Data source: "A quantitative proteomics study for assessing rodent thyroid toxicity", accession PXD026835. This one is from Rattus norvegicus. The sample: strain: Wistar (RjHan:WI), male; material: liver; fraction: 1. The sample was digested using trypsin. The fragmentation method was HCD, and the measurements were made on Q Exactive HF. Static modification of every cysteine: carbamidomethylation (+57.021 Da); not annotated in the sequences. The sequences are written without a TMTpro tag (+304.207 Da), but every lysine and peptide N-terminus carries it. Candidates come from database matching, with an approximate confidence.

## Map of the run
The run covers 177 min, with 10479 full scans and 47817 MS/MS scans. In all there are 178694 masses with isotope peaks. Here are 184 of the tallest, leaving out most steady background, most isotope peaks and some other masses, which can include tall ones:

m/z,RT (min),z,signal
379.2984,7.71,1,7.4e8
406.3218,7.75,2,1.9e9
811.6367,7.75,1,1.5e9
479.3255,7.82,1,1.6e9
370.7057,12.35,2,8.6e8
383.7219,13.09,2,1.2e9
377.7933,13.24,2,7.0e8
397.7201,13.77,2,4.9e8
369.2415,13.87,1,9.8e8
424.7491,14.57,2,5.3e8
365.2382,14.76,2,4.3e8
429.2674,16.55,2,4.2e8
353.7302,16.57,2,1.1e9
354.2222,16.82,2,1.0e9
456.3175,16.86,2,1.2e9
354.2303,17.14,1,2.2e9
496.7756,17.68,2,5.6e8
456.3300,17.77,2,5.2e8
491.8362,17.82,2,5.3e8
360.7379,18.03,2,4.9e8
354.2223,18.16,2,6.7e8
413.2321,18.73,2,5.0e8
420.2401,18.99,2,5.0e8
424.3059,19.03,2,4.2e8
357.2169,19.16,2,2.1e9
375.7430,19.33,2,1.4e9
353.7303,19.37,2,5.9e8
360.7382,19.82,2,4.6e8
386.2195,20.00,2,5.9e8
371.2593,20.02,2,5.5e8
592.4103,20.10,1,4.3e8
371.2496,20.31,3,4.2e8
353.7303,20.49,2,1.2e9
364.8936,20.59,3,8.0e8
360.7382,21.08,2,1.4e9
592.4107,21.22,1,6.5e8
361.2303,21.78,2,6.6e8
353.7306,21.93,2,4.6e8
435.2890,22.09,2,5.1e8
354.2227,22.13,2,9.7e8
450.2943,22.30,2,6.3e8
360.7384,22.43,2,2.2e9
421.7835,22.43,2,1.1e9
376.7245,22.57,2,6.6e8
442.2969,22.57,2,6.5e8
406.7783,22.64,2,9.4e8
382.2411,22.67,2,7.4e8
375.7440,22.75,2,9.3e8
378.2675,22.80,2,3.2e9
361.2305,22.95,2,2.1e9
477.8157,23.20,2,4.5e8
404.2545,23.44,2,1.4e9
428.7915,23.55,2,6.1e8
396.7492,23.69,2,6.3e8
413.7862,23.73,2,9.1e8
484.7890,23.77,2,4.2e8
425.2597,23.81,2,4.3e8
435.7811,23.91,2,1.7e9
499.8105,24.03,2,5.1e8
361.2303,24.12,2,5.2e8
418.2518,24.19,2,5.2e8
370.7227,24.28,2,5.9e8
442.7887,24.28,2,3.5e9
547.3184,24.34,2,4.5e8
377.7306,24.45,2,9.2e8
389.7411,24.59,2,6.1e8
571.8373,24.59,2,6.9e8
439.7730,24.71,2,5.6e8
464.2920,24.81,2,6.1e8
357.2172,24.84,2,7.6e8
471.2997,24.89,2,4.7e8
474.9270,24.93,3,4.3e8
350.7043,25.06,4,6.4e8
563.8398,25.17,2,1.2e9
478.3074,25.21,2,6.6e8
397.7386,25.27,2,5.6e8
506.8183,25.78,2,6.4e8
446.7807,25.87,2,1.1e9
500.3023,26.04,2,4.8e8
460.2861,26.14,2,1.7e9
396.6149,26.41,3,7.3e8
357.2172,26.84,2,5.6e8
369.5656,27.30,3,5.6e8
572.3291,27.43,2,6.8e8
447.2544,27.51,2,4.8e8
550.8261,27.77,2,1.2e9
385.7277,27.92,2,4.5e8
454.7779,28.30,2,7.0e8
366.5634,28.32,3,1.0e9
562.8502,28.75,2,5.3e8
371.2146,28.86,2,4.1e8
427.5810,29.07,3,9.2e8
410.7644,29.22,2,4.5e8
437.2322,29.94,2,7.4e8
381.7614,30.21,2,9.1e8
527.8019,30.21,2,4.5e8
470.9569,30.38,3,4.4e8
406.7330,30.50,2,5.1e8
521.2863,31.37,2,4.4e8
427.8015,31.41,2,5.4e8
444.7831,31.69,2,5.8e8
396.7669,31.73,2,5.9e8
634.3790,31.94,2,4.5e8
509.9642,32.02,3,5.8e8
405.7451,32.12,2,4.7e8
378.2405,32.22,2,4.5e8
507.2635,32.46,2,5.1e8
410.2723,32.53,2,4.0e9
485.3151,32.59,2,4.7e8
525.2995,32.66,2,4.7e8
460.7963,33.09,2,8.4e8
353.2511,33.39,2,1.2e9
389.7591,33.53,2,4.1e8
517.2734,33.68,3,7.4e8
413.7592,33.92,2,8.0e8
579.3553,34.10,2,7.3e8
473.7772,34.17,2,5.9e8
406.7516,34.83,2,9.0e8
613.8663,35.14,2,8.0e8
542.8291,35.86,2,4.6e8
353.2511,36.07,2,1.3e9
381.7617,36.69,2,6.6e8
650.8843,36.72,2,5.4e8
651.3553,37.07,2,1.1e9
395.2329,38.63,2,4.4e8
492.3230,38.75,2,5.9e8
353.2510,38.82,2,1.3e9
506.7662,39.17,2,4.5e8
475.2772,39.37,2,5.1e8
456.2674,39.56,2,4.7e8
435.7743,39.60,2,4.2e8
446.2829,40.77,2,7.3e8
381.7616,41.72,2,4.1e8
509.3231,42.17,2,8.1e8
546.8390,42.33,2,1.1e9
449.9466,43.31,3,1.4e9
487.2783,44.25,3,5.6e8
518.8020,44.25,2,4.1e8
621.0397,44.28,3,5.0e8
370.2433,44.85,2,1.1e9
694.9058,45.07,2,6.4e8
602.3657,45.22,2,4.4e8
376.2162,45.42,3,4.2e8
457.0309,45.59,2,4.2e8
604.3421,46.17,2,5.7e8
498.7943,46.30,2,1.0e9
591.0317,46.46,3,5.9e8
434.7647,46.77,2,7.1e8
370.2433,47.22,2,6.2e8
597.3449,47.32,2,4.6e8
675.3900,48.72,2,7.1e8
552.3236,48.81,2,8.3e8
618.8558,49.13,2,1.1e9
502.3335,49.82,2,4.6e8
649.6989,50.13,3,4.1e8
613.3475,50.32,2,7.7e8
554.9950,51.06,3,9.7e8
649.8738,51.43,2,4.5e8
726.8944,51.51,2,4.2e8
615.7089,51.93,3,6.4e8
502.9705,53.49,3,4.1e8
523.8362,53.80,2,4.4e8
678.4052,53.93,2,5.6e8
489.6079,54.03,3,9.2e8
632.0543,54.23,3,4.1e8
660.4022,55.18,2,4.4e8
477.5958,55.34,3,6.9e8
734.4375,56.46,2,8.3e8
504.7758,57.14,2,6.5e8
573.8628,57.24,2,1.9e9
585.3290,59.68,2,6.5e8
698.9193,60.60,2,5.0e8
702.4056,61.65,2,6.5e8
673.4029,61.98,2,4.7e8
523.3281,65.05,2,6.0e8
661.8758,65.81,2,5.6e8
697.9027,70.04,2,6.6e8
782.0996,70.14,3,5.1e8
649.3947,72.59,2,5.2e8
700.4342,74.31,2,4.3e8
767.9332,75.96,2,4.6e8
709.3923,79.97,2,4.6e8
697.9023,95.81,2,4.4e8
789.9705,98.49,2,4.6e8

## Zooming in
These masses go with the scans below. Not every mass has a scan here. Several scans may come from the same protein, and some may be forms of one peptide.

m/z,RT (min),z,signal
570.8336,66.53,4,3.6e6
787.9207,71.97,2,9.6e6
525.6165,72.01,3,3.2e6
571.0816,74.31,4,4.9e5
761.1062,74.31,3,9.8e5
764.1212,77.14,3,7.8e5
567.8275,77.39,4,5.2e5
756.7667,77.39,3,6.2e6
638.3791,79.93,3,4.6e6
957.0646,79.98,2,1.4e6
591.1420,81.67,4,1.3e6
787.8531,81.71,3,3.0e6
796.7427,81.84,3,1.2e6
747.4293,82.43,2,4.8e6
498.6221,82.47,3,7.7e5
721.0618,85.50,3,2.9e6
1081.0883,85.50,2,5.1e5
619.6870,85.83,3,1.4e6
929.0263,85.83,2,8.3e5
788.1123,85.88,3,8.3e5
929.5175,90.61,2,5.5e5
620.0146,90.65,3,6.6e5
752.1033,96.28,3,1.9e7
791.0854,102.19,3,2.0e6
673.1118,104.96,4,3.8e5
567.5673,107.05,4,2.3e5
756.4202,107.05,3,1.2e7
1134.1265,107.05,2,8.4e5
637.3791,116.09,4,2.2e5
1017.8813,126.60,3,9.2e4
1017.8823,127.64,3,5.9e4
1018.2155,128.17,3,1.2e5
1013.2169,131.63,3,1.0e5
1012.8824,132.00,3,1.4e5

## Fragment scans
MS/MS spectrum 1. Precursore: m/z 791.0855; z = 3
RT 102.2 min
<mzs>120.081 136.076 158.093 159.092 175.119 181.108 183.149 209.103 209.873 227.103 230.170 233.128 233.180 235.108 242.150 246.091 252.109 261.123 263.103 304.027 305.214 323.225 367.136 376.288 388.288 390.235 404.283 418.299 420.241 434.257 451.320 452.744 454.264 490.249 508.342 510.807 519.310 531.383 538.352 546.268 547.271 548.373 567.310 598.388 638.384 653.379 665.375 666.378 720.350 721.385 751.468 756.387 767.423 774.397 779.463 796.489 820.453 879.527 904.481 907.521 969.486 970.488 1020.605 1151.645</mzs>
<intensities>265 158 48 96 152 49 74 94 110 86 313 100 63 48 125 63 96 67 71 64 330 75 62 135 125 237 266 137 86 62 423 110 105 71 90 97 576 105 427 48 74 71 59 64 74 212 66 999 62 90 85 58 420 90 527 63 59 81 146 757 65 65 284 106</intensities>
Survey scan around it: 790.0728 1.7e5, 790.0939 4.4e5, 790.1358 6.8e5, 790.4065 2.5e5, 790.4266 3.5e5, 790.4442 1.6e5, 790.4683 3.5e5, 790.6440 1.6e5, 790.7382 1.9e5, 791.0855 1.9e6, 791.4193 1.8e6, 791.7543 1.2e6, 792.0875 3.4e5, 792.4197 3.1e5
Explained peaks:
* 451.320 = y1 +K
* 538.352 = y2 +S
* 653.379 = y3 +D
* 767.423 = y4 +N
* 904.481 = y5 +H
* 452.744 = y5 2+
* 404.283 = b1 +V
* 519.310 = b2 +D
* 666.378 = b3 +F
* 779.463 = b4 +L
* 907.521 = b5 +Q
* 1020.605 = b6 +L
* 1151.645 = b7 +M
* 376.288 = a1
* 638.384 = a3
* 751.468 = a4
* 879.527 = a5
* 181.108 = int AH-CO
* 209.103 = int AH
* 235.108 = int DF-CO
* 242.150 = int LQ
* 246.091 = int MN
* 252.109 = int HN
* 263.103 = int DF
* 367.136 = int HND
* 120.081 = imm(F)
* 305.214 = whole tag
What it could be: {"VDFLQLMMNAHNDSK": "99%"}
From: Cytochrome P450 3A1 (Cyp3a1, P04800)

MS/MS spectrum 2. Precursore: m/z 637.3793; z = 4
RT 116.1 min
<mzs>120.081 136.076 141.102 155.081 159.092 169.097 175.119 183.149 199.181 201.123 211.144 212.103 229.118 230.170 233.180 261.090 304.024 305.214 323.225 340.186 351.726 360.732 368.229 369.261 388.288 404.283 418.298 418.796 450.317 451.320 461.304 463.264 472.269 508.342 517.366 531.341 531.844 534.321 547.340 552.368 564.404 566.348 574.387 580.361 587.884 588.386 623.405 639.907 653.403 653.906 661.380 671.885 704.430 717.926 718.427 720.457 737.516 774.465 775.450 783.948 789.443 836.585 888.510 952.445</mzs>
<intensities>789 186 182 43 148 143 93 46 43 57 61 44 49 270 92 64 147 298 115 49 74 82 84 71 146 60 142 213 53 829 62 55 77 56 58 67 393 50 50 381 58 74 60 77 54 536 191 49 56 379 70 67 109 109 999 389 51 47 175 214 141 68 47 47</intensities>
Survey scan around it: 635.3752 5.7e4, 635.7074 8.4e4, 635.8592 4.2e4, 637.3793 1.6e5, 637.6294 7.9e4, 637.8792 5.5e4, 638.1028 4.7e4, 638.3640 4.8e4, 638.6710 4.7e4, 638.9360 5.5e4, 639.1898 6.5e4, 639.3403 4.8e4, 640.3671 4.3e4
Explained peaks:
* 451.320 = y1 +K
* 552.368 = y2 +T
* 623.405 = y3 +A
* 720.457 = y4 +P
* 360.732 = y4 2+
* 737.516 = b1 +K
* 369.261 = b1 2+
* 836.585 = b2 +V
* 418.796 = b2 2+
* 531.844 = b4 2+ +PE
* 588.386 = b5 2+ +L
* 653.906 = b6 2+ +M
* 718.427 = b7 2+ +E
* 783.948 = b8 2+ +M
* 351.726 = y4-H2O 2+
* 141.102 = int PA-CO
* 169.097 = int PA
* 183.149 = int LP-CO
* 211.144 = int LP
* 261.090 = int ME
* 340.186 = int PEL
* 120.081 = imm(F)
* 305.214 = whole tag
What it could be: {"KVPELMEMFLPATK": "99%"}
From: AP-1 complex subunit gamma (Ap1g1, A0A8I5Y697)

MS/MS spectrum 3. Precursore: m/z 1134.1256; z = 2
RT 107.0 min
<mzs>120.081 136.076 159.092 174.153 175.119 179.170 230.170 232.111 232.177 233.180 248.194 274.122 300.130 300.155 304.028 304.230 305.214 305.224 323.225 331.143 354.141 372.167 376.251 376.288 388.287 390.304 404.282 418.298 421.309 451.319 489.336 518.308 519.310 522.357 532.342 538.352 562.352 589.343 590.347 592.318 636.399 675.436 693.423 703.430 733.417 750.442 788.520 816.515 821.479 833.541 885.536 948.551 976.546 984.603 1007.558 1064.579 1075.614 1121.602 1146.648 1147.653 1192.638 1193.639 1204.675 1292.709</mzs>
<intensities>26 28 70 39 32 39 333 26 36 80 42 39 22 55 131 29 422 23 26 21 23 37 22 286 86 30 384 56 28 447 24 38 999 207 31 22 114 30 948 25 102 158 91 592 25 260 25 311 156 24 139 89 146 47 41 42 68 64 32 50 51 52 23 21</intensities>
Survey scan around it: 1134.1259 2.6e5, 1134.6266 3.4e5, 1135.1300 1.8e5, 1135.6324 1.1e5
Explained peaks:
* 451.319 = y1 +K
* 522.357 = y2 +A
* 636.399 = y3 +N
* 693.423 = y4 +G
* 750.442 = y5 +G
* 821.479 = y6 +A
* 1007.558 = y7 +W
* 1064.579 = y8 +G
* 1121.602 = y9 +G
* 1192.638 = y10 +A
* 404.282 = b1 +V
* 519.310 = b2 +D
* 590.347 = b3 +A
* 703.430 = b4 +I
* 816.515 = b5 +L
* 976.546 = b6 +C
* 1075.614 = b7 +V
* 1146.648 = b8 +A
* 733.417 = y5-NH3
* 376.288 = a1
* 562.352 = a3
* 675.436 = a4
* 788.520 = a5
* 948.551 = a6
* 274.122 = int LC
* 300.130 = int AGGN
* 300.155 = int DAI
* 331.143 = int CVA
* 372.167 = int AGGW
* 159.092 = imm(W)
* 305.214 = whole tag
* 1193.639 = y10 13C
What it could be: {"VDAILCVAGGWAGGNAK": "99%"}
From: Dihydropteridine reductase (Qdpr, P11348)

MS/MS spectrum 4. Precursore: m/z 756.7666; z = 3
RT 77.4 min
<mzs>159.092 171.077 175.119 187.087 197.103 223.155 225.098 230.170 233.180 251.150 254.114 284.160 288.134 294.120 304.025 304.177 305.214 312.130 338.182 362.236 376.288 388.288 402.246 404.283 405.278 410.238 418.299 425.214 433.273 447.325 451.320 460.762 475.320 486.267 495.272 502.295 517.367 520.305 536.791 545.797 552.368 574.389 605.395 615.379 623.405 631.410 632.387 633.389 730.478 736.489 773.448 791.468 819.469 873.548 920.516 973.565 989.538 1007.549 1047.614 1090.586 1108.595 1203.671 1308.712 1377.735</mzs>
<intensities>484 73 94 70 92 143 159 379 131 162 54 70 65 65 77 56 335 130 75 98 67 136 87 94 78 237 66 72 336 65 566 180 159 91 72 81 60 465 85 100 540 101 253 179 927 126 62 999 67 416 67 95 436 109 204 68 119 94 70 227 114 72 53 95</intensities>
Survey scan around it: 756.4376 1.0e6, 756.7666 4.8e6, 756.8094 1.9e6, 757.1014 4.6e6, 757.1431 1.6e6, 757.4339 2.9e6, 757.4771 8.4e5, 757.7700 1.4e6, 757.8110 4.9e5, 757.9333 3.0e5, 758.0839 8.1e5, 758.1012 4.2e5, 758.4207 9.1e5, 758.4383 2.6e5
Explained peaks:
* 451.320 = y1 +K
* 552.368 = y2 +T
* 623.405 = y3 +A
* 736.489 = y4 +L
* 873.548 = y5 +H
* 1047.614 = y7 +SS
* 433.273 = b1 +Q
* 520.305 = b2 +S
* 633.389 = b3 +I
* 819.469 = b4 +W
* 920.516 = b5 +T
* 1007.549 = b6 +S
* 1108.595 = b7 +T
* 1308.712 = b9 +IS
* 502.295 = b2-H2O
* 615.379 = b3-H2O
* 989.538 = b6-H2O
* 1090.586 = b7-H2O
* 1203.671 = b8-H2O
* 1377.735 = b10-H2O
* 405.278 = a1
* 605.395 = a3
* 791.468 = a4
* 197.103 = int SH-CO
* 223.155 = int HL-CO
* 225.098 = int SH
* 251.150 = int HL
* 288.134 = int WT
* 294.120 = int SSH-H2O
* 312.130 = int SSH
* 338.182 = int SHL
* 425.214 = int ISSH
* 159.092 = imm(W)
* 305.214 = whole tag
What it could be: {"QSIWTSTISSHLATK": "99%"}
From: Dihydropteridine reductase (Qdpr, P11348)

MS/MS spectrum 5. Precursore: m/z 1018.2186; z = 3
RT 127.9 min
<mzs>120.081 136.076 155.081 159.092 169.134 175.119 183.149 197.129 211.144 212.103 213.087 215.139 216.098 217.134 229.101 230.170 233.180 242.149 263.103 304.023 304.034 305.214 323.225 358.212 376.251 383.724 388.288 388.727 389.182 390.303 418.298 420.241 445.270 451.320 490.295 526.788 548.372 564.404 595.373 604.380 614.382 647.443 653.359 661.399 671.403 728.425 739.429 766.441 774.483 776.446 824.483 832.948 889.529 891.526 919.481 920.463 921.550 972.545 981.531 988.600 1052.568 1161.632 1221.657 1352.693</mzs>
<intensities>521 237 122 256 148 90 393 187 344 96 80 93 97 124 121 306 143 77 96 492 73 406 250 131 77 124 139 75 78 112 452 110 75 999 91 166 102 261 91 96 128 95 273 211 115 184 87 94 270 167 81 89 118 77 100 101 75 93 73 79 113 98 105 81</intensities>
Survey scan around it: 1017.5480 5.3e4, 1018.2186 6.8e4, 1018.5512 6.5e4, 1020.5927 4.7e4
Explained peaks:
* 451.320 = y1 +K
* 564.404 = y2 +I
* 824.483 = y4 +EM
* 418.298 = b1 +I
* 604.380 = b2 +W
* 661.399 = b3 +G
* 774.483 = b4 +L
* 921.550 = b5 +F
* 1221.657 = b8 +DGQ
* 390.303 = a1
* 358.212 = int PLF
* 120.081 = imm(F)
* 159.092 = imm(W)
* 305.214 = whole tag
What it could be: {"IWGLFDGQM(ox)PLFAITDTEMIK via the M+2 peak": "55%", "IWGLFDGQMPLFAITDTEM(ox)IK via the M+2 peak": "30%"}
These differ only in where the modification sits.
From: Cytochrome P450 3A1 (Cyp3a1, P04800)

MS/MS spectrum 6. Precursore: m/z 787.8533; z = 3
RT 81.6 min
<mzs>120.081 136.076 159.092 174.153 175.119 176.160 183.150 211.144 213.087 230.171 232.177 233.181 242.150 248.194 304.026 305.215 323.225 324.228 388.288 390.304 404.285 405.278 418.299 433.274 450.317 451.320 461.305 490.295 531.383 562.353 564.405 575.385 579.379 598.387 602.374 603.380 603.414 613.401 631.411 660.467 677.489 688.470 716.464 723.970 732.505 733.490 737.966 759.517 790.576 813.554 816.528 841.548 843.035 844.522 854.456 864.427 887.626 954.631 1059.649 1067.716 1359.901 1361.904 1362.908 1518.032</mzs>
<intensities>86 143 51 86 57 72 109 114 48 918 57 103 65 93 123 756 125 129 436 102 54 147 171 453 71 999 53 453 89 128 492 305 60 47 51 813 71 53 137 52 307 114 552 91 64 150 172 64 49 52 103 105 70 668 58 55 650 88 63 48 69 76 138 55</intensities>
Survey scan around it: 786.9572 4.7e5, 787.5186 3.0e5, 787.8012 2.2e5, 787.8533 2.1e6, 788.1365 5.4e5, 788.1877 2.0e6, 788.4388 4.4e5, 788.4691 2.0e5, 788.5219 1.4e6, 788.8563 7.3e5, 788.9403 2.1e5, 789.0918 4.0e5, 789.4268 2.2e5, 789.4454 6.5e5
Explained peaks:
* 451.320 = y1 +K
* 564.405 = y2 +L
* 677.489 = y3 +I
* 790.576 = y4 +I
* 887.626 = y5 +P
* 660.467 = y6 2+ +K
* 1518.032 = y8 +PT
* 759.517 = y8 2+
* 433.274 = b1 +Q
* 490.295 = b2 +G
* 603.380 = b3 +L
* 716.464 = b4 +L
* 844.522 = b5 +Q
* 737.966 = b8 2+ +PTK
* 843.035 = b10 2+ +PI
* 405.278 = a1
* 575.385 = a3
* 688.470 = a4
* 816.528 = a5
* 183.150 = int PI-CO
* 211.144 = int PI
* 242.150 = int LQ
* 324.228 = int PII
* 613.401 = int PTK-H2O
* 631.411 = int PTK
* 841.548 = int PTKPI
* 954.631 = int PTKPII
* 305.215 = whole tag
What it could be: {"QGLLQPTKPIILK": "99%"}
From: Cytochrome P450 3A1 (Cyp3a1, P04800)

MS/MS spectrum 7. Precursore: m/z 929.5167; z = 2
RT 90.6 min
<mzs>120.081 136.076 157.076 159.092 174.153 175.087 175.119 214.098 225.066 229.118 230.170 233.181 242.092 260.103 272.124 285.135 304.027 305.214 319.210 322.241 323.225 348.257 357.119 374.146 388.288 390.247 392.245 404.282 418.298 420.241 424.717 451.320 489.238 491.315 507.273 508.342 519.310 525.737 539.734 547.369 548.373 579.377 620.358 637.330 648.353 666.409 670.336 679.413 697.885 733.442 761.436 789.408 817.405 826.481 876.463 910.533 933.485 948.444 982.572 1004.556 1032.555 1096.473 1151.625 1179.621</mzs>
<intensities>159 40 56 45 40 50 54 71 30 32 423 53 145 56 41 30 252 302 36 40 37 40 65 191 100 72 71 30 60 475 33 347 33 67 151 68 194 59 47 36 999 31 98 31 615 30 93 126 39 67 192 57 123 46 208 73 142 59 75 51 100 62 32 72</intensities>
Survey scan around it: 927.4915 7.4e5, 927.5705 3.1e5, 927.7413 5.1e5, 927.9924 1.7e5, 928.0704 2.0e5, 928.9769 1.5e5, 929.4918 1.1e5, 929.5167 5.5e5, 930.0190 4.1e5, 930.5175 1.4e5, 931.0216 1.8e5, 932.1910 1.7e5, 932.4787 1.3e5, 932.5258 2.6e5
Explained peaks:
* 451.320 = y1 +K
* 548.373 = y2 +P
* 679.413 = y3 +M
* 826.481 = y4 +F
* 982.572 = y6 +GV
* 420.241 = b1 +D
* 519.310 = b2 +V
* 648.353 = b3 +E
* 761.436 = b4 +I
* 876.463 = b5 +N(deam)
* 933.485 = b6 +G
* 1032.555 = b7 +V
* 1179.621 = b8 +F
* 392.245 = a1
* 491.315 = a2
* 620.358 = a3
* 733.442 = a4
* 1004.556 = a7
* 1151.625 = a8
* 229.118 = int VE
* 272.124 = int N(deam)GV
* 120.081 = imm(F)
* 305.214 = whole tag
What it could be: {"DVEIN(deam)GVFMPK": "99%"}
From: Cytochrome P450 3A1 (Cyp3a1, P04800)

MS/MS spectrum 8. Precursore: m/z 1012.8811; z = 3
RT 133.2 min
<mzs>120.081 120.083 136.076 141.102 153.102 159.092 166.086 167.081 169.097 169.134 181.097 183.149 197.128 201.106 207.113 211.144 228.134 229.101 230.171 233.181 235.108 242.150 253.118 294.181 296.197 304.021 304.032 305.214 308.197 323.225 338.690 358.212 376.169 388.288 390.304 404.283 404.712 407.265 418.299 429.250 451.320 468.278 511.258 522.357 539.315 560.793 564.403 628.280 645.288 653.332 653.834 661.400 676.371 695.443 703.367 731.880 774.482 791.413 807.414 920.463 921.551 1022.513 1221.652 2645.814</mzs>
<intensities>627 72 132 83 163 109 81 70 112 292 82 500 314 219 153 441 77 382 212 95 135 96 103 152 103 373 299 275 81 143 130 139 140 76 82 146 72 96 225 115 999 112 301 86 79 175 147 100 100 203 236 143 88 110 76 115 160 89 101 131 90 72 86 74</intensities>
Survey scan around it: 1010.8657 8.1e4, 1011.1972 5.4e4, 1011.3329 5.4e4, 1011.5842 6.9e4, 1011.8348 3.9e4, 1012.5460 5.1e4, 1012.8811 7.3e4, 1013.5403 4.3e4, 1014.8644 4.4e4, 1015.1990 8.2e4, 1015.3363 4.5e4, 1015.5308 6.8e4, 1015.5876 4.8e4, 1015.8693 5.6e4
Explained peaks:
* 451.320 = y1 +K
* 564.403 = y2 +I
* 695.443 = y3 +M
* 418.299 = b1 +I
* 661.400 = b3 +WG
* 774.482 = b4 +L
* 921.551 = b5 +F
* 1221.652 = b8 +DGQ
* 390.304 = a1
* 120.081 = imm(F)
* 159.092 = imm(W)
* 305.214 = whole tag
What it could be: {"IWGLFDGQTPVFAIM(ox)DTEMIK": "55%", "IWGLFDGQMPLFAITDTEMIK via the M+2 peak": "20%"}
More than one sequence is compatible with the scan.
From: Cytochrome P450 3A2 (Cyp3a2, P05183), if the peptide is right

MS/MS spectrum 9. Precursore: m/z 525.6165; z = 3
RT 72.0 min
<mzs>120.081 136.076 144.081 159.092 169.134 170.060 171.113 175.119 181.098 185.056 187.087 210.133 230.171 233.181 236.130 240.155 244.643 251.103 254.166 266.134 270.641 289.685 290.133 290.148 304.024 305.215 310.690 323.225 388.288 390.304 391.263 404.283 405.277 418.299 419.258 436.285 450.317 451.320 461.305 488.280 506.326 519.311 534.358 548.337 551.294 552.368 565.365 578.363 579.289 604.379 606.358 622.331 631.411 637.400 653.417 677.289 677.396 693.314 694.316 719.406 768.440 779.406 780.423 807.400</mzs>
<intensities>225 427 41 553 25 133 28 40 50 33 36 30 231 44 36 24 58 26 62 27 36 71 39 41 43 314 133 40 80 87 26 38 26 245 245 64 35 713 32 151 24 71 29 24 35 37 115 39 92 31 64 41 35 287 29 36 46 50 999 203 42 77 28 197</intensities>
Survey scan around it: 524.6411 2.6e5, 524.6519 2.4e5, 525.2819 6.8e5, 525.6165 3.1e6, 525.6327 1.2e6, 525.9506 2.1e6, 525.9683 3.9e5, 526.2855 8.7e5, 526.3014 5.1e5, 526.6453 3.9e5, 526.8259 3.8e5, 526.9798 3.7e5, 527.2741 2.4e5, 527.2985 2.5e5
Explained peaks:
* 451.320 = y1 +K
* 637.400 = y2 +W
* 768.440 = y3 +M
* 419.258 = b1 +N
* 579.289 = b2 +C
* 694.316 = b3 +D
* 807.400 = b4 +L
* 310.690 = y2-NH3 2+
* 677.289 = b3-NH3
* 391.263 = a1
* 551.294 = a2
* 779.406 = a4
* 159.092 = imm(W)
* 305.215 = whole tag
What it could be: {"NCDLMWK": "99%"}
From: Dihydropteridine reductase (Qdpr, P11348)

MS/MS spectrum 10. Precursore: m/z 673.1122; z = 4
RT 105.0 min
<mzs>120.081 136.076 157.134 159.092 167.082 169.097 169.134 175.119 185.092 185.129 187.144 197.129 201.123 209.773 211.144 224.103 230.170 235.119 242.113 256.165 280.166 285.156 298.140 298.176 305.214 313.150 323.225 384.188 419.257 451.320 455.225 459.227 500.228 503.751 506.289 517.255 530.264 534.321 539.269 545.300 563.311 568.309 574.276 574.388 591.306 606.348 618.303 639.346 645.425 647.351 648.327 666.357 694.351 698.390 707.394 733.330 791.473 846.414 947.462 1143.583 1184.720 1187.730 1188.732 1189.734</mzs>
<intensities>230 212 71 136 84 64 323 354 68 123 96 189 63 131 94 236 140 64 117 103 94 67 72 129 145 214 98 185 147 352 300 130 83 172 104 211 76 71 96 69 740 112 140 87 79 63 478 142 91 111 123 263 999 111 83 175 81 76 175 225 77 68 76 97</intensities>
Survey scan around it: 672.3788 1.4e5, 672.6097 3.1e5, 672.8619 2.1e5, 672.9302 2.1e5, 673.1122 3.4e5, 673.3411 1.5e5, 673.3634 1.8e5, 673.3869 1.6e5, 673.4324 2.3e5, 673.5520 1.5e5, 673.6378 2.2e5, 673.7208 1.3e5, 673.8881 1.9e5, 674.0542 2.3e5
Explained peaks:
* 175.119 = y1 +R
* 517.255 = y4 +PMN
* 618.303 = y5 +T
* 733.330 = y6 +D
* 846.414 = y7 +L
* 947.462 = y8 +T
* 1143.583 = y10 +PV
* 419.257 = b1 +N
* 506.289 = b2 +S
* 563.311 = b3 +G
* 694.351 = b4 +M
* 500.228 = y4-NH3
* 545.300 = b3-H2O
* 666.357 = a4
* 224.103 = int PSG-H2O
* 242.113 = int PSG
* 256.165 = int AAI
* 280.166 = int PVT-H2O
* 298.176 = int PVT
* 313.150 = int PSGA
* 384.188 = int PSGAA
* 455.225 = int PSGAAA
* 305.214 = whole tag
What it could be: {"NSGMPSGAAAIAVLPVTLDTPMNR via the M+2 peak": "90%"}
From: Dihydropteridine reductase (Qdpr, P11348)

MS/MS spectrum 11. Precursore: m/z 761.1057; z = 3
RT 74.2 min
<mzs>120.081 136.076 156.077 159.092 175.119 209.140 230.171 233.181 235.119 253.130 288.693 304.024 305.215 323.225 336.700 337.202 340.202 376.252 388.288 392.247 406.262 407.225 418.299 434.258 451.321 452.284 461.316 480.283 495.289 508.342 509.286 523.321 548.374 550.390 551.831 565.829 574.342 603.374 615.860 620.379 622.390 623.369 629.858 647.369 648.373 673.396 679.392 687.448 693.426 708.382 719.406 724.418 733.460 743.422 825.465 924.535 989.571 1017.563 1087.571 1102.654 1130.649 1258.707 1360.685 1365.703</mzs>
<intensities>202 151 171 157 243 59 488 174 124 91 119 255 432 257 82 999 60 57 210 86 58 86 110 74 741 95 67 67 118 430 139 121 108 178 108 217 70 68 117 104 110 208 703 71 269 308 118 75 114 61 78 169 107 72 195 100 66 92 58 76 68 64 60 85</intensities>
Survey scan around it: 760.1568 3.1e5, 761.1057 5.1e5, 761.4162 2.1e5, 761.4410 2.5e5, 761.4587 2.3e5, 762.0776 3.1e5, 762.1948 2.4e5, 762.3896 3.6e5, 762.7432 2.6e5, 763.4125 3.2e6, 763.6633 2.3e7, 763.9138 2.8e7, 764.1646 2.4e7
Explained peaks:
* 451.321 = y1 +K
* 508.342 = y2 +G
* 623.369 = y3 +D
* 724.418 = y4 +T
* 825.465 = y5 +T
* 924.535 = y6 +V
* 461.316 = b1 +R
* 673.396 = b3 +PN(deam)
* 337.202 = b3 2+
* 1017.563 = b7
* 509.286 = b7 2+
* 1130.649 = b8 +I
* 565.829 = b8 2+
* 1258.707 = b9 +Q
* 629.858 = b9 2+
* 679.392 = b10 2+ +V
* 989.571 = a7
* 1102.654 = a8
* 305.215 = whole tag
What it could be: {"RPN(deam)SGSLIQVVTTDGK": "98%"}
From: Dihydropteridine reductase (Qdpr, P11348)

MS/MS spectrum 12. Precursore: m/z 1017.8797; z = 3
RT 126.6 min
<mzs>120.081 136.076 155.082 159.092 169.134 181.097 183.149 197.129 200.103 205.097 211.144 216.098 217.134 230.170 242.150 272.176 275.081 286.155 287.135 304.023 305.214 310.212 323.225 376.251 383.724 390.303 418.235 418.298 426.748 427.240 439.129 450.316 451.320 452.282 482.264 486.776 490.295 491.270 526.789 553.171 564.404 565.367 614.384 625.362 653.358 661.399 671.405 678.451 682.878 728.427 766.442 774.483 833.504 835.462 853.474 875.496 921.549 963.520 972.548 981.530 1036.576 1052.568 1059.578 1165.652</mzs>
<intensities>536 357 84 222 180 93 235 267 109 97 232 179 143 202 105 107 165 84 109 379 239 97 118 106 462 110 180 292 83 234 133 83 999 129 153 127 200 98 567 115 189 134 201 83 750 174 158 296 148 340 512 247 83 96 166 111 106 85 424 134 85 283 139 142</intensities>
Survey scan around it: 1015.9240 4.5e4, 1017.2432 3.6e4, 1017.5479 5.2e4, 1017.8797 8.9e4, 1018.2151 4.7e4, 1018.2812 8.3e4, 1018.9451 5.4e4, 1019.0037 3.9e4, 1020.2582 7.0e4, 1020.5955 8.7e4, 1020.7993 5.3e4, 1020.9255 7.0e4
Explained peaks:
* 451.320 = y1 +K
* 564.404 = y2 +I
* 418.298 = b1 +I
* 661.399 = b3 +WG
* 774.483 = b4 +L
* 921.549 = b5 +F
* 1036.576 = b6 +D
* 390.303 = a1
* 120.081 = imm(F)
* 159.092 = imm(W)
* 305.214 = whole tag
What it could be: {"IWGLFDGQM(ox)PLFAITDTEMIK via the M+1 peak": "40%", "IWGLFDGQMPLFAITDTEM(ox)IK via the M+1 peak": "30%"}
These differ only in where the modification sits.
From: Cytochrome P450 3A1 (Cyp3a1, P04800), if the peptide is right

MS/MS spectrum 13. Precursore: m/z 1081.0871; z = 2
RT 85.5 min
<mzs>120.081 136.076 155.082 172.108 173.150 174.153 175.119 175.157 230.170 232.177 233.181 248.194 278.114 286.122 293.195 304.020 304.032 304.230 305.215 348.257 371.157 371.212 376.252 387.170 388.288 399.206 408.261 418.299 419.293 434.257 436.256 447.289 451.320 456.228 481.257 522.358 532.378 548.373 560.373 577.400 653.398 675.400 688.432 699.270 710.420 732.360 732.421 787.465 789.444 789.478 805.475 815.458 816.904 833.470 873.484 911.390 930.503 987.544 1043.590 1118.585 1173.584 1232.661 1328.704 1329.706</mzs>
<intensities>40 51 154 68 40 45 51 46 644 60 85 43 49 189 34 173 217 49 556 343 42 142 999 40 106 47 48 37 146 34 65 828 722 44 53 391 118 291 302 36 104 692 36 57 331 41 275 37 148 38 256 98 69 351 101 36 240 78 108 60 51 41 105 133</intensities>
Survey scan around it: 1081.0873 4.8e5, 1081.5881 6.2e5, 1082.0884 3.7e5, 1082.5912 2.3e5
Explained peaks:
* 451.320 = y1 +K
* 522.358 = y2 +A
* 653.398 = y3 +M
* 710.420 = y4 +G
* 873.484 = y5 +Y
* 1043.590 = y7 +IG
* 1328.704 = y10 +PGM
* 376.252 = b1 +A
* 447.289 = b2 +A
* 560.373 = b3 +L
* 675.400 = b4 +D
* 732.421 = b5 +G
* 833.470 = b6 +T
* 987.544 = b8 +PG
* 1118.585 = b9 +M
* 815.458 = b6-H2O
* 348.257 = a1
* 419.293 = a2
* 532.378 = a3
* 805.475 = a6
* 155.082 = int PG
* 278.114 = int GYG
* 286.122 = int PGM
* 371.157 = int DGTP
* 387.170 = int TPGM
* 399.206 = int PGMI
* 456.228 = int PGMIG
* 136.076 = imm(Y)
* 305.215 = whole tag
* 1329.706 = y10 13C
What it could be: {"AALDGTPGMIGYGMAK": "99%"}
From: Dihydropteridine reductase (Qdpr, P11348)

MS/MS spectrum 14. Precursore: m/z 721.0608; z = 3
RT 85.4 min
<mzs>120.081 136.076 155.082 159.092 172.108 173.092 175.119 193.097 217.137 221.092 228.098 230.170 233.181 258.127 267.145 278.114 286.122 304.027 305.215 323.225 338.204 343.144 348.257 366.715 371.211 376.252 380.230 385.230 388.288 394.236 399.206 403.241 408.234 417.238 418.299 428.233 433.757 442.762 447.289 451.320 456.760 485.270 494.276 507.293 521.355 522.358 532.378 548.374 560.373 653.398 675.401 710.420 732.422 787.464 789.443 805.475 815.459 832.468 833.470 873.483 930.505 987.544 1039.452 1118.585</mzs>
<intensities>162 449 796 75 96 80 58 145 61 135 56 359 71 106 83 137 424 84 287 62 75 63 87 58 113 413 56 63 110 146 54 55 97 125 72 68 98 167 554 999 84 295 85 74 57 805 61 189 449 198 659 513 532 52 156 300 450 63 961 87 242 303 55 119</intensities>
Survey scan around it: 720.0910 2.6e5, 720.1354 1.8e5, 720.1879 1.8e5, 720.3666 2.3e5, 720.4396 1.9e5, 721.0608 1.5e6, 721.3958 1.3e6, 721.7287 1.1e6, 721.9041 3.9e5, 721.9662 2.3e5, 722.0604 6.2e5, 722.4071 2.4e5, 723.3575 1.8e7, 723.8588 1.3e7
The same neutral mass as scan 13, in a different charge state and at about the same time. Recurring here: that scan's b6, b8, b9, y1, y2, y3, y4 and y5.
Explained peaks:
* 451.320 = y1 +K
* 522.358 = y2 +A
* 653.398 = y3 +M
* 710.420 = y4 +G
* 873.483 = y5 +Y
* 376.252 = b1 +A
* 447.289 = b2 +A
* 560.373 = b3 +L
* 675.401 = b4 +D
* 732.422 = b5 +G
* 833.470 = b6 +T
* 987.544 = b8 +PG
* 1118.585 = b9 +M
* 815.459 = b6-H2O
* 348.257 = a1
* 532.378 = a3
* 805.475 = a6
* 155.082 = int PG
* 193.097 = int GY-CO
* 221.092 = int GY
* 278.114 = int GYG
* 286.122 = int PGM
* 399.206 = int PGMI
* 136.076 = imm(Y)
* 305.215 = whole tag
What it could be: {"AALDGTPGMIGYGMAK": "99%"}
From: Dihydropteridine reductase (Qdpr, P11348)

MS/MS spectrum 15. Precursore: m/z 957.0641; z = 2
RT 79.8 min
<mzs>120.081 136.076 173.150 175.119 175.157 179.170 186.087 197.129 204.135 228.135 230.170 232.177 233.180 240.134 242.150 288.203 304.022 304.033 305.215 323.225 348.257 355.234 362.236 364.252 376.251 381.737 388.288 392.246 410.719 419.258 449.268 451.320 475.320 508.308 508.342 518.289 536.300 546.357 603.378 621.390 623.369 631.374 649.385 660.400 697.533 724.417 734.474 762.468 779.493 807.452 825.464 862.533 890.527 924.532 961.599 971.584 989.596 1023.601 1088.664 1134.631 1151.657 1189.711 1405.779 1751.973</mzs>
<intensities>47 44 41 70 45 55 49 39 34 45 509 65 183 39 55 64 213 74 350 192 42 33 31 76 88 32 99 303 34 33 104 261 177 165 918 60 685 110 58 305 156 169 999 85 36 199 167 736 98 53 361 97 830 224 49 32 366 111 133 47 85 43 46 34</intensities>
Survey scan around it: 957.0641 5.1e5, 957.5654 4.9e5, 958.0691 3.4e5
Compared with scan 11, this peptide measures about 368.18 Da lighter. Recurring here: that scan's y1, y2, y3, y4, y5 and y6. Shifted by that mass: scan 11's b7 to 649.385 (b4 here), b8 to 762.468 (b5 here), b9 to 890.527 (b6 here).
Explained peaks:
* 451.320 = y1 +K
* 508.342 = y2 +G
* 623.369 = y3 +D
* 724.417 = y4 +T
* 825.464 = y5 +T
* 924.532 = y6 +V
* 1023.601 = y7 +V
* 1151.657 = y8 +Q
* 392.246 = b1 +S
* 449.268 = b2 +G
* 536.300 = b3 +S
* 649.385 = b4 +L
* 762.468 = b5 +I
* 890.527 = b6 +Q
* 989.596 = b7 +V
* 1088.664 = b8 +V
* 1189.711 = b9 +T
* 1405.779 = b11 +TD
* 807.452 = y5-H2O
* 1134.631 = y8-NH3
* 518.289 = b3-H2O
* 631.374 = b4-H2O
* 971.584 = b7-H2O
* 364.252 = a1
* 508.308 = a3
* 621.390 = a4
* 734.474 = a5
* 862.533 = a6
* 961.599 = a7
* 228.135 = int QV
* 242.150 = int IQ
* 355.234 = int LIQ
* 305.215 = whole tag
What it could be: {"SGSLIQVVTTDGK": "99%"}
From: Dihydropteridine reductase (Qdpr, P11348)

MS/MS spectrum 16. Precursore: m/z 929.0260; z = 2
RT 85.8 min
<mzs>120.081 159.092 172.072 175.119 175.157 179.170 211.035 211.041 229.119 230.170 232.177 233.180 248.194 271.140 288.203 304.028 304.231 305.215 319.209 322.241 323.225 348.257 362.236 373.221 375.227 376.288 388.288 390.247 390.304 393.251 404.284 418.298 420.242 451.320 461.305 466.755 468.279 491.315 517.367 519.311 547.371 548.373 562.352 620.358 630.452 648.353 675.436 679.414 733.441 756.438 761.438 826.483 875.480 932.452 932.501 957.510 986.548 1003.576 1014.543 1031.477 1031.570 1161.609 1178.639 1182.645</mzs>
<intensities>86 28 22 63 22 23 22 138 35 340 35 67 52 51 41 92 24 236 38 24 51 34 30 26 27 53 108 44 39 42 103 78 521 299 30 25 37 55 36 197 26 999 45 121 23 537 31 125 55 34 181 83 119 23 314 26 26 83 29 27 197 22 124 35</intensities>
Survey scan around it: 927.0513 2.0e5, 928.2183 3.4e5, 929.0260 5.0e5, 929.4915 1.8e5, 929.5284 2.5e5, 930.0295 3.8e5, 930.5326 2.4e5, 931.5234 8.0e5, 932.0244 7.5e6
Compared with scan 7, this peptide measures about 0.98 Da lighter. Recurring here: that scan's b1, b2, b3, b4, y1, y2, y3 and y4. Shifted by that mass: that scan's b5 to 875.480, b6 to 932.501, b7 to 1031.570, b8 to 1178.639.
Explained peaks:
* 451.320 = y1 +K
* 548.373 = y2 +P
* 679.414 = y3 +M
* 826.483 = y4 +F
* 420.242 = b1 +D
* 519.311 = b2 +V
* 648.353 = b3 +E
* 761.438 = b4 +I
* 875.480 = b5 +N
* 932.501 = b6 +G
* 1031.570 = b7 +V
* 1178.639 = b8 +F
* 1014.543 = b7-NH3
* 1161.609 = b8-NH3
* 491.315 = a2
* 620.358 = a3
* 733.441 = a4
* 1003.576 = a7
* 172.072 = int NG
* 229.119 = int VE
* 271.140 = int NGV
* 120.081 = imm(F)
* 305.215 = whole tag
What it could be: {"DVEINGVFMPK": "99%"}
From: Cytochrome P450 3A1 (Cyp3a1, P04800)

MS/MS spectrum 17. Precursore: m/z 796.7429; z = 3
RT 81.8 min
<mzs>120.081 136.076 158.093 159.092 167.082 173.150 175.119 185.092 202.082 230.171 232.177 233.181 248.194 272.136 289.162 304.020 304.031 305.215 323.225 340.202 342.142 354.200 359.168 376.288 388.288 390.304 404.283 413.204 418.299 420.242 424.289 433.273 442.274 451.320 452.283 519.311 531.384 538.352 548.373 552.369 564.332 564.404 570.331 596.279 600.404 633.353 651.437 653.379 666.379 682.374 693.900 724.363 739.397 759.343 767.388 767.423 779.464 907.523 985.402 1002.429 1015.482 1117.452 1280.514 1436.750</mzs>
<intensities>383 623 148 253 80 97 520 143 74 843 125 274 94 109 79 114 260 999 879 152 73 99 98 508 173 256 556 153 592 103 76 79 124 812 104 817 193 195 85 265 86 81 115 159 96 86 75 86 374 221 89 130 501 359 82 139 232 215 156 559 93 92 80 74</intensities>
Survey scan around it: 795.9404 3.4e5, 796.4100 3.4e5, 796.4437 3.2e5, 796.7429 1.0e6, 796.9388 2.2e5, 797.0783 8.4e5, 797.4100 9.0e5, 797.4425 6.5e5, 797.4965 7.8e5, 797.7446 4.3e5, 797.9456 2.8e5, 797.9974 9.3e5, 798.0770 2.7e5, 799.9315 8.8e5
Compared with scan 1, the neutral mass is about 16.97 Da heavier. The peaks in common include scan 1's b2, b3, b4, b5, y1, y2, y3 and y4.
Explained peaks:
* 451.320 = y1 +K
* 538.352 = y2 +S
* 653.379 = y3 +D
* 767.423 = y4 +N
* 404.283 = b1 +V
* 519.311 = b2 +D
* 666.379 = b3 +F
* 779.464 = b4 +L
* 907.523 = b5 +Q
* 376.288 = a1
* 120.081 = imm(F)
* 305.215 = whole tag
What it could be: {"VDFLQLM(ox)MN(deam)AHNDSK": "85%"}
From: Cytochrome P450 3A1 (Cyp3a1, P04800)

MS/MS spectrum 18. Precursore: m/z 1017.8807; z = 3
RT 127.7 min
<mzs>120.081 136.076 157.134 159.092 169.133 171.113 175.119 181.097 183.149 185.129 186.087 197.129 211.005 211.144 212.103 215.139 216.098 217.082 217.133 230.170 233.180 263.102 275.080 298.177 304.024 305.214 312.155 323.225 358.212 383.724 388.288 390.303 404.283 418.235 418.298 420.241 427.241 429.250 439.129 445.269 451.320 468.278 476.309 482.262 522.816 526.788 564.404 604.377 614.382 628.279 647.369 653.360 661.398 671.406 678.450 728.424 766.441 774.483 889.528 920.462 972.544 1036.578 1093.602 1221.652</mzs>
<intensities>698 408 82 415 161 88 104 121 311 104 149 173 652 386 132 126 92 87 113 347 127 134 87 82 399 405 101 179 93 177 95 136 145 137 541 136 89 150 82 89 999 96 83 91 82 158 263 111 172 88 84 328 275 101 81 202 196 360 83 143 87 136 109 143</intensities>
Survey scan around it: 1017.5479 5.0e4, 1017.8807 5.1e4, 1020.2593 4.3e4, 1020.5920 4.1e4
Explained peaks:
* 451.320 = y1 +K
* 564.404 = y2 +I
* 418.298 = b1 +I
* 604.377 = b2 +W
* 661.398 = b3 +G
* 774.483 = b4 +L
* 1036.578 = b6 +FD
* 1093.602 = b7 +G
* 1221.652 = b8 +Q
* 390.303 = a1
* 358.212 = int PLF
* 429.250 = int PLFA
* 120.081 = imm(F)
* 159.092 = imm(W)
* 305.214 = whole tag
What it could be: {"IWGLFDGQMPLFAITDTEM(ox)IK via the M+1 peak": "50%", "IWGLFDGQM(ox)PLFAITDTEMIK via the M+1 peak": "40%"}
These differ only in where the modification sits.
From: Cytochrome P450 3A1 (Cyp3a1, P04800)

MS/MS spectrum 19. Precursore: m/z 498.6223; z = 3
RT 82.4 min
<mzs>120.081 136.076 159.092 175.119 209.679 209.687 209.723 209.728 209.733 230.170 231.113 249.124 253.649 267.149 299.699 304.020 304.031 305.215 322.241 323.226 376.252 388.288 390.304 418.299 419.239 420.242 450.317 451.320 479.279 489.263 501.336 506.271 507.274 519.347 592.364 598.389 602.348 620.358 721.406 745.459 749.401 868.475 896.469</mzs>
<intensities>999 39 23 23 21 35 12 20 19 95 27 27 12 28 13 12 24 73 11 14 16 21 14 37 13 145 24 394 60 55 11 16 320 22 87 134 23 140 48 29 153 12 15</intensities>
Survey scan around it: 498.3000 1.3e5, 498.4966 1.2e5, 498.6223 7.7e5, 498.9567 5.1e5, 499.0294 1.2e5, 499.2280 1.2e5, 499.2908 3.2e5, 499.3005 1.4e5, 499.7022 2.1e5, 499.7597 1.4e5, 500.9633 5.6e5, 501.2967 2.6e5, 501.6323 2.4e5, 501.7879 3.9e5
Explained peaks:
* 451.320 = y1 +K
* 598.389 = y2 +F
* 299.699 = y2 2+
* 745.459 = y3 +F
* 420.242 = b1 +D
* 507.274 = b2 +S
* 620.358 = b3 +I
* 749.401 = b4 +E
* 896.469 = b5 +F
* 489.263 = b2-H2O
* 602.348 = b3-H2O
* 479.279 = a2
* 592.364 = a3
* 721.406 = a4
* 868.475 = a5
* 120.081 = imm(F)
* 305.215 = whole tag
What it could be: {"DSIEFFK": "99%"}
From: Cytochrome P450 3A1 (Cyp3a1, P04800)

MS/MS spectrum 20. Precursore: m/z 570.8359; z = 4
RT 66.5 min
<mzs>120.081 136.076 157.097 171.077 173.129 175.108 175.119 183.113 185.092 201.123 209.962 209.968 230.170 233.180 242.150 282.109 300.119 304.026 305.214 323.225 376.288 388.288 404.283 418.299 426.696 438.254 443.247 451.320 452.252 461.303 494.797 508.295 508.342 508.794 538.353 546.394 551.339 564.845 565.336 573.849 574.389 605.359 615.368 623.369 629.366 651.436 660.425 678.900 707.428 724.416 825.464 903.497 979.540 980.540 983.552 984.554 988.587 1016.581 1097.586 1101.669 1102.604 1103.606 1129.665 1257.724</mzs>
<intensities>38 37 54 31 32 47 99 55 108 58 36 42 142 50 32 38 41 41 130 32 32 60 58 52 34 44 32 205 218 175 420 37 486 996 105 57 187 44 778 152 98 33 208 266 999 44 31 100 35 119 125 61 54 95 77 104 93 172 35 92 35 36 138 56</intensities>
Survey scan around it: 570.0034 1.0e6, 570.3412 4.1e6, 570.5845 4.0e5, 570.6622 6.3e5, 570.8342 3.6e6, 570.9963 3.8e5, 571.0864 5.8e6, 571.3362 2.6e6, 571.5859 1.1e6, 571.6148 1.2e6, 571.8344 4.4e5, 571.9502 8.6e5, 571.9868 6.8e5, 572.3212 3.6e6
Against scan 11, this peptide measures about 0.98 Da lighter. Shared peaks include scan 11's y1, y2, y3, y4 and y5. Moved by the same mass, divided by the ion's charge: that scan's b7 to 1016.581, b7 2+ to 508.794, b8 to 1129.665, b8 2+ to 565.336, b9 to 1257.724.
Explained peaks:
* 451.320 = y1 +K
* 508.342 = y2 +G
* 623.369 = y3 +D
* 724.416 = y4 +T
* 825.464 = y5 +T
* 903.497 = b6
* 452.252 = b6 2+
* 1016.581 = b7 +L
* 508.794 = b7 2+
* 1129.665 = b8 +I
* 565.336 = b8 2+
* 1257.724 = b9 +Q
* 629.366 = b9 2+
* 678.900 = b10 2+ +V
* 605.359 = y3-H2O
* 443.247 = b6-H2O 2+
* 988.587 = a7
* 1101.669 = a8
* 173.129 = int SL-CO
* 183.113 = int SL-H2O
* 201.123 = int SL
* 242.150 = int IQ
* 305.214 = whole tag
What it could be: {"RPNSGSLIQVVTTDGK": "99%"}
From: Dihydropteridine reductase (Qdpr, P11348)

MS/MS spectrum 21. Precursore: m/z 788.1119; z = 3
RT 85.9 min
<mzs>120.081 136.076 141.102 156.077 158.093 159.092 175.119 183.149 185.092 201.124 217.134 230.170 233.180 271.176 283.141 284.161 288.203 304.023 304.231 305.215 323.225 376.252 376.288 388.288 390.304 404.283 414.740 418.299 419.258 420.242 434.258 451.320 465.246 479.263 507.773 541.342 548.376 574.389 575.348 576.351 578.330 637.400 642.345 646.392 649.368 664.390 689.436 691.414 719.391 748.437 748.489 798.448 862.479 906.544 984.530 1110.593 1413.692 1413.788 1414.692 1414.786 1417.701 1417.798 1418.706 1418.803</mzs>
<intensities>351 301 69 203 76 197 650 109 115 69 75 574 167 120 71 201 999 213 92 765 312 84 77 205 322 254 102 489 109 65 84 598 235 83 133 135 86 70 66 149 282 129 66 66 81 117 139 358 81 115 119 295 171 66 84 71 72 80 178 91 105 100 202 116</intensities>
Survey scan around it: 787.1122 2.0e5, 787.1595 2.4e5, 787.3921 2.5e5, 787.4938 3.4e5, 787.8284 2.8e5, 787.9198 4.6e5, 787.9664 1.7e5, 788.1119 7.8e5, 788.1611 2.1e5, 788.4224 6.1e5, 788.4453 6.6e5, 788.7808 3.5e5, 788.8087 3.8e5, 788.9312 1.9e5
Explained peaks:
* 451.320 = y1 +K
* 637.400 = y2 +W
* 465.246 = b1 +C
* 578.330 = b2 +L
* 691.414 = b3 +I
* 414.740 = b4 2+ +H
* 479.263 = b5 2+ +E
* 507.773 = b6 2+ +G
* 642.345 = b9 2+ +ATP
* 748.437 = y3-H2O
* 159.092 = imm(W)
* 305.215 = whole tag
What it could be: {"CLIHEGATPISLEWK": "99%"}
From: Heparan sulfate proteoglycan 2 (Hspg2, F1LTJ5)

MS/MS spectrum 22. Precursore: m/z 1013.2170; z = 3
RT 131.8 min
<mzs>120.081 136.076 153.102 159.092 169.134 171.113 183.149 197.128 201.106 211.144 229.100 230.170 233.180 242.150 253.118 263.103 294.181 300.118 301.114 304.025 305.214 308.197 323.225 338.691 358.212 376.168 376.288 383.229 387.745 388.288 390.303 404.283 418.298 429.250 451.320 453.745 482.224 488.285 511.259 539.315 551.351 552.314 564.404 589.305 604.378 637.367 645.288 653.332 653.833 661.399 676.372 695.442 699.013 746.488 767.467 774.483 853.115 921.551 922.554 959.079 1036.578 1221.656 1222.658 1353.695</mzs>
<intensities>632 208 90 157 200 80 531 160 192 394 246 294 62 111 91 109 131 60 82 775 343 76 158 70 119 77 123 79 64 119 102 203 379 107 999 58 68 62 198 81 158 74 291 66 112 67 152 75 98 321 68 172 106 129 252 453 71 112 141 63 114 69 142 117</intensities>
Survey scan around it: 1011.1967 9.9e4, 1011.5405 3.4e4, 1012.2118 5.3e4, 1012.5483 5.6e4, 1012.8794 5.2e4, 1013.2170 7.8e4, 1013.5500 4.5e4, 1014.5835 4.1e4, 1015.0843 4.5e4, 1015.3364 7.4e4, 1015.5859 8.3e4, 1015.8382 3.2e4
Explained peaks:
* 451.320 = y1 +K
* 564.404 = y2 +I
* 695.442 = y3 +M
* 418.298 = b1 +I
* 604.378 = b2 +W
* 661.399 = b3 +G
* 774.483 = b4 +L
* 921.551 = b5 +F
* 1036.578 = b6 +D
* 1221.656 = b8 +GQ
* 390.303 = a1
* 746.488 = a4
* 301.114 = int DGQ
* 358.212 = int PLF
* 429.250 = int PLFA
* 120.081 = imm(F)
* 159.092 = imm(W)
* 305.214 = whole tag
* 922.554 = b5 13C
* 1222.658 = b8 13C
What it could be: {"IWGLFDGQMPLFAITDTEMIK via the M+3 peak": "95%"}
From: Cytochrome P450 3A1 (Cyp3a1, P04800)

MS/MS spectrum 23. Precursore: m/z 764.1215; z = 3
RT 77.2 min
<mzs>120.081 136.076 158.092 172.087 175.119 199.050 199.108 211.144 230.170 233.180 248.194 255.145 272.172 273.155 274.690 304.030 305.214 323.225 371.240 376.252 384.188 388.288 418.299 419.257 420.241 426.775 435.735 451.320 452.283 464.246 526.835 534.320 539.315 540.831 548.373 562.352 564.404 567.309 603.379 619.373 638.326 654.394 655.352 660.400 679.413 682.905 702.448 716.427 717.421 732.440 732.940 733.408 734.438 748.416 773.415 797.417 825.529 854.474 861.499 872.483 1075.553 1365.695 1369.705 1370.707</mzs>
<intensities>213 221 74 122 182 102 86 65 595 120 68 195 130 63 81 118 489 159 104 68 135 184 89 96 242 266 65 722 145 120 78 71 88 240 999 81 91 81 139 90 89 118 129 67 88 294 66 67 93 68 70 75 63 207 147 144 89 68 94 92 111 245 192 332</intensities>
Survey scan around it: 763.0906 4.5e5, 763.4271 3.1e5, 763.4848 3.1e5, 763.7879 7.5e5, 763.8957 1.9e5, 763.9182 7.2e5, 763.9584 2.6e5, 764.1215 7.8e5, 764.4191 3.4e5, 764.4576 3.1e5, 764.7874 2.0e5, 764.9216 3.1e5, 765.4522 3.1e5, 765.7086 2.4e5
Explained peaks:
* 451.320 = y1 +K
* 548.373 = y2 +P
* 274.690 = y2 2+
* 679.413 = y3 +M
* 426.775 = b2 2+ +KD
* 540.831 = b4 2+ +VE
* 654.394 = b6 2+ +IN
* 682.905 = b7 2+ +G
* 732.440 = b8 2+ +V
* 120.081 = imm(F)
* 305.214 = whole tag
* 732.940 = b8 2+ 13C
What it could be: {"KDVEINGVFMPK via the M+1 peak": "98%"}
From: Cytochrome P450 3A1 (Cyp3a1, P04800)

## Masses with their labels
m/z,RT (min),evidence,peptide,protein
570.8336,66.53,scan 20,RPNSGSLIQVVTTDGK,Qdpr
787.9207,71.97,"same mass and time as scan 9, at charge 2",NCDLMWK,Qdpr
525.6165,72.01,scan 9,NCDLMWK,Qdpr
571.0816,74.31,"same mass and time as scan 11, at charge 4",RPN(deam)SGSLIQVVTTDGK,Qdpr
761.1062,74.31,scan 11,RPN(deam)SGSLIQVVTTDGK,Qdpr
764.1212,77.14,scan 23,KDVEINGVFMPK via the M+1 peak,Cyp3a1
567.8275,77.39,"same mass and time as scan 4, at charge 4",QSIWTSTISSHLATK,Qdpr
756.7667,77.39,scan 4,QSIWTSTISSHLATK,Qdpr
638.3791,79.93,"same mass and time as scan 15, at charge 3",SGSLIQVVTTDGK,Qdpr
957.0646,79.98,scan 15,SGSLIQVVTTDGK,Qdpr
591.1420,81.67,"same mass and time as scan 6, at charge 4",QGLLQPTKPIILK,Cyp3a1
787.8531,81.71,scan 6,QGLLQPTKPIILK,Cyp3a1
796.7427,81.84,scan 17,VDFLQLM(ox)MN(deam)AHNDSK,Cyp3a1
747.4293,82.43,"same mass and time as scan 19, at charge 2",DSIEFFK,Cyp3a1
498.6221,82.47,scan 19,DSIEFFK,Cyp3a1
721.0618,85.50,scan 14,AALDGTPGMIGYGMAK,Qdpr
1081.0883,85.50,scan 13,AALDGTPGMIGYGMAK,Qdpr
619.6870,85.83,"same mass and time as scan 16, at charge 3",DVEINGVFMPK,Cyp3a1
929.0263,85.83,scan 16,DVEINGVFMPK,Cyp3a1
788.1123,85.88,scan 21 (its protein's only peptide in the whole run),CLIHEGATPISLEWK,Hspg2 (rests on one peptide)
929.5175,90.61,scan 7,DVEIN(deam)GVFMPK,Cyp3a1
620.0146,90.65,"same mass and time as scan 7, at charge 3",DVEIN(deam)GVFMPK,Cyp3a1
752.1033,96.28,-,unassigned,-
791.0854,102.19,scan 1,VDFLQLMMNAHNDSK,Cyp3a1
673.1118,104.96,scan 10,NSGMPSGAAAIAVLPVTLDTPMNR via the M+2 peak,Qdpr
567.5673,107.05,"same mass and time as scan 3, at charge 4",VDAILCVAGGWAGGNAK,Qdpr
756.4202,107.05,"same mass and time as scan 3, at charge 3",VDAILCVAGGWAGGNAK,Qdpr
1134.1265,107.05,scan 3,VDAILCVAGGWAGGNAK,Qdpr
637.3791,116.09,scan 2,KVPELMEMFLPATK,Ap1g1
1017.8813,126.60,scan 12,IWGLFDGQM(ox)PLFAITDTEMIK via the M+1 peak (only a guess),"Cyp3a1, if the peptide is right"
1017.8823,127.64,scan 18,IWGLFDGQMPLFAITDTEM(ox)IK via the M+1 peak (site uncertain),Cyp3a1
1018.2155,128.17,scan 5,IWGLFDGQM(ox)PLFAITDTEMIK via the M+2 peak (site uncertain),Cyp3a1
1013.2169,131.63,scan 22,IWGLFDGQMPLFAITDTEMIK via the M+3 peak,Cyp3a1
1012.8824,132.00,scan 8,IWGLFDGQTPVFAIM(ox)DTEMIK (uncertain),"Cyp3a2, if the peptide is right"

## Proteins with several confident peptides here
- Scans 1, 5, 6, 7, 16, 17, 18, 19, 22 and 23: 6 peptides of Cytochrome P450 3A1 (Cyp3a1, P04800). These scans cover residues 71-91, 244-250, 269-283, 380-391 and 481-493 of its 504 residues. Scan 12 may belong here too.
- Scans 3, 4, 9, 10, 11, 13, 14, 15 and 20: 7 peptides of Dihydropteridine reductase (Qdpr, P11348). These scans cover residues 77-93, 100-121, 136-151, 165-188 and 218-233 of its 241 residues.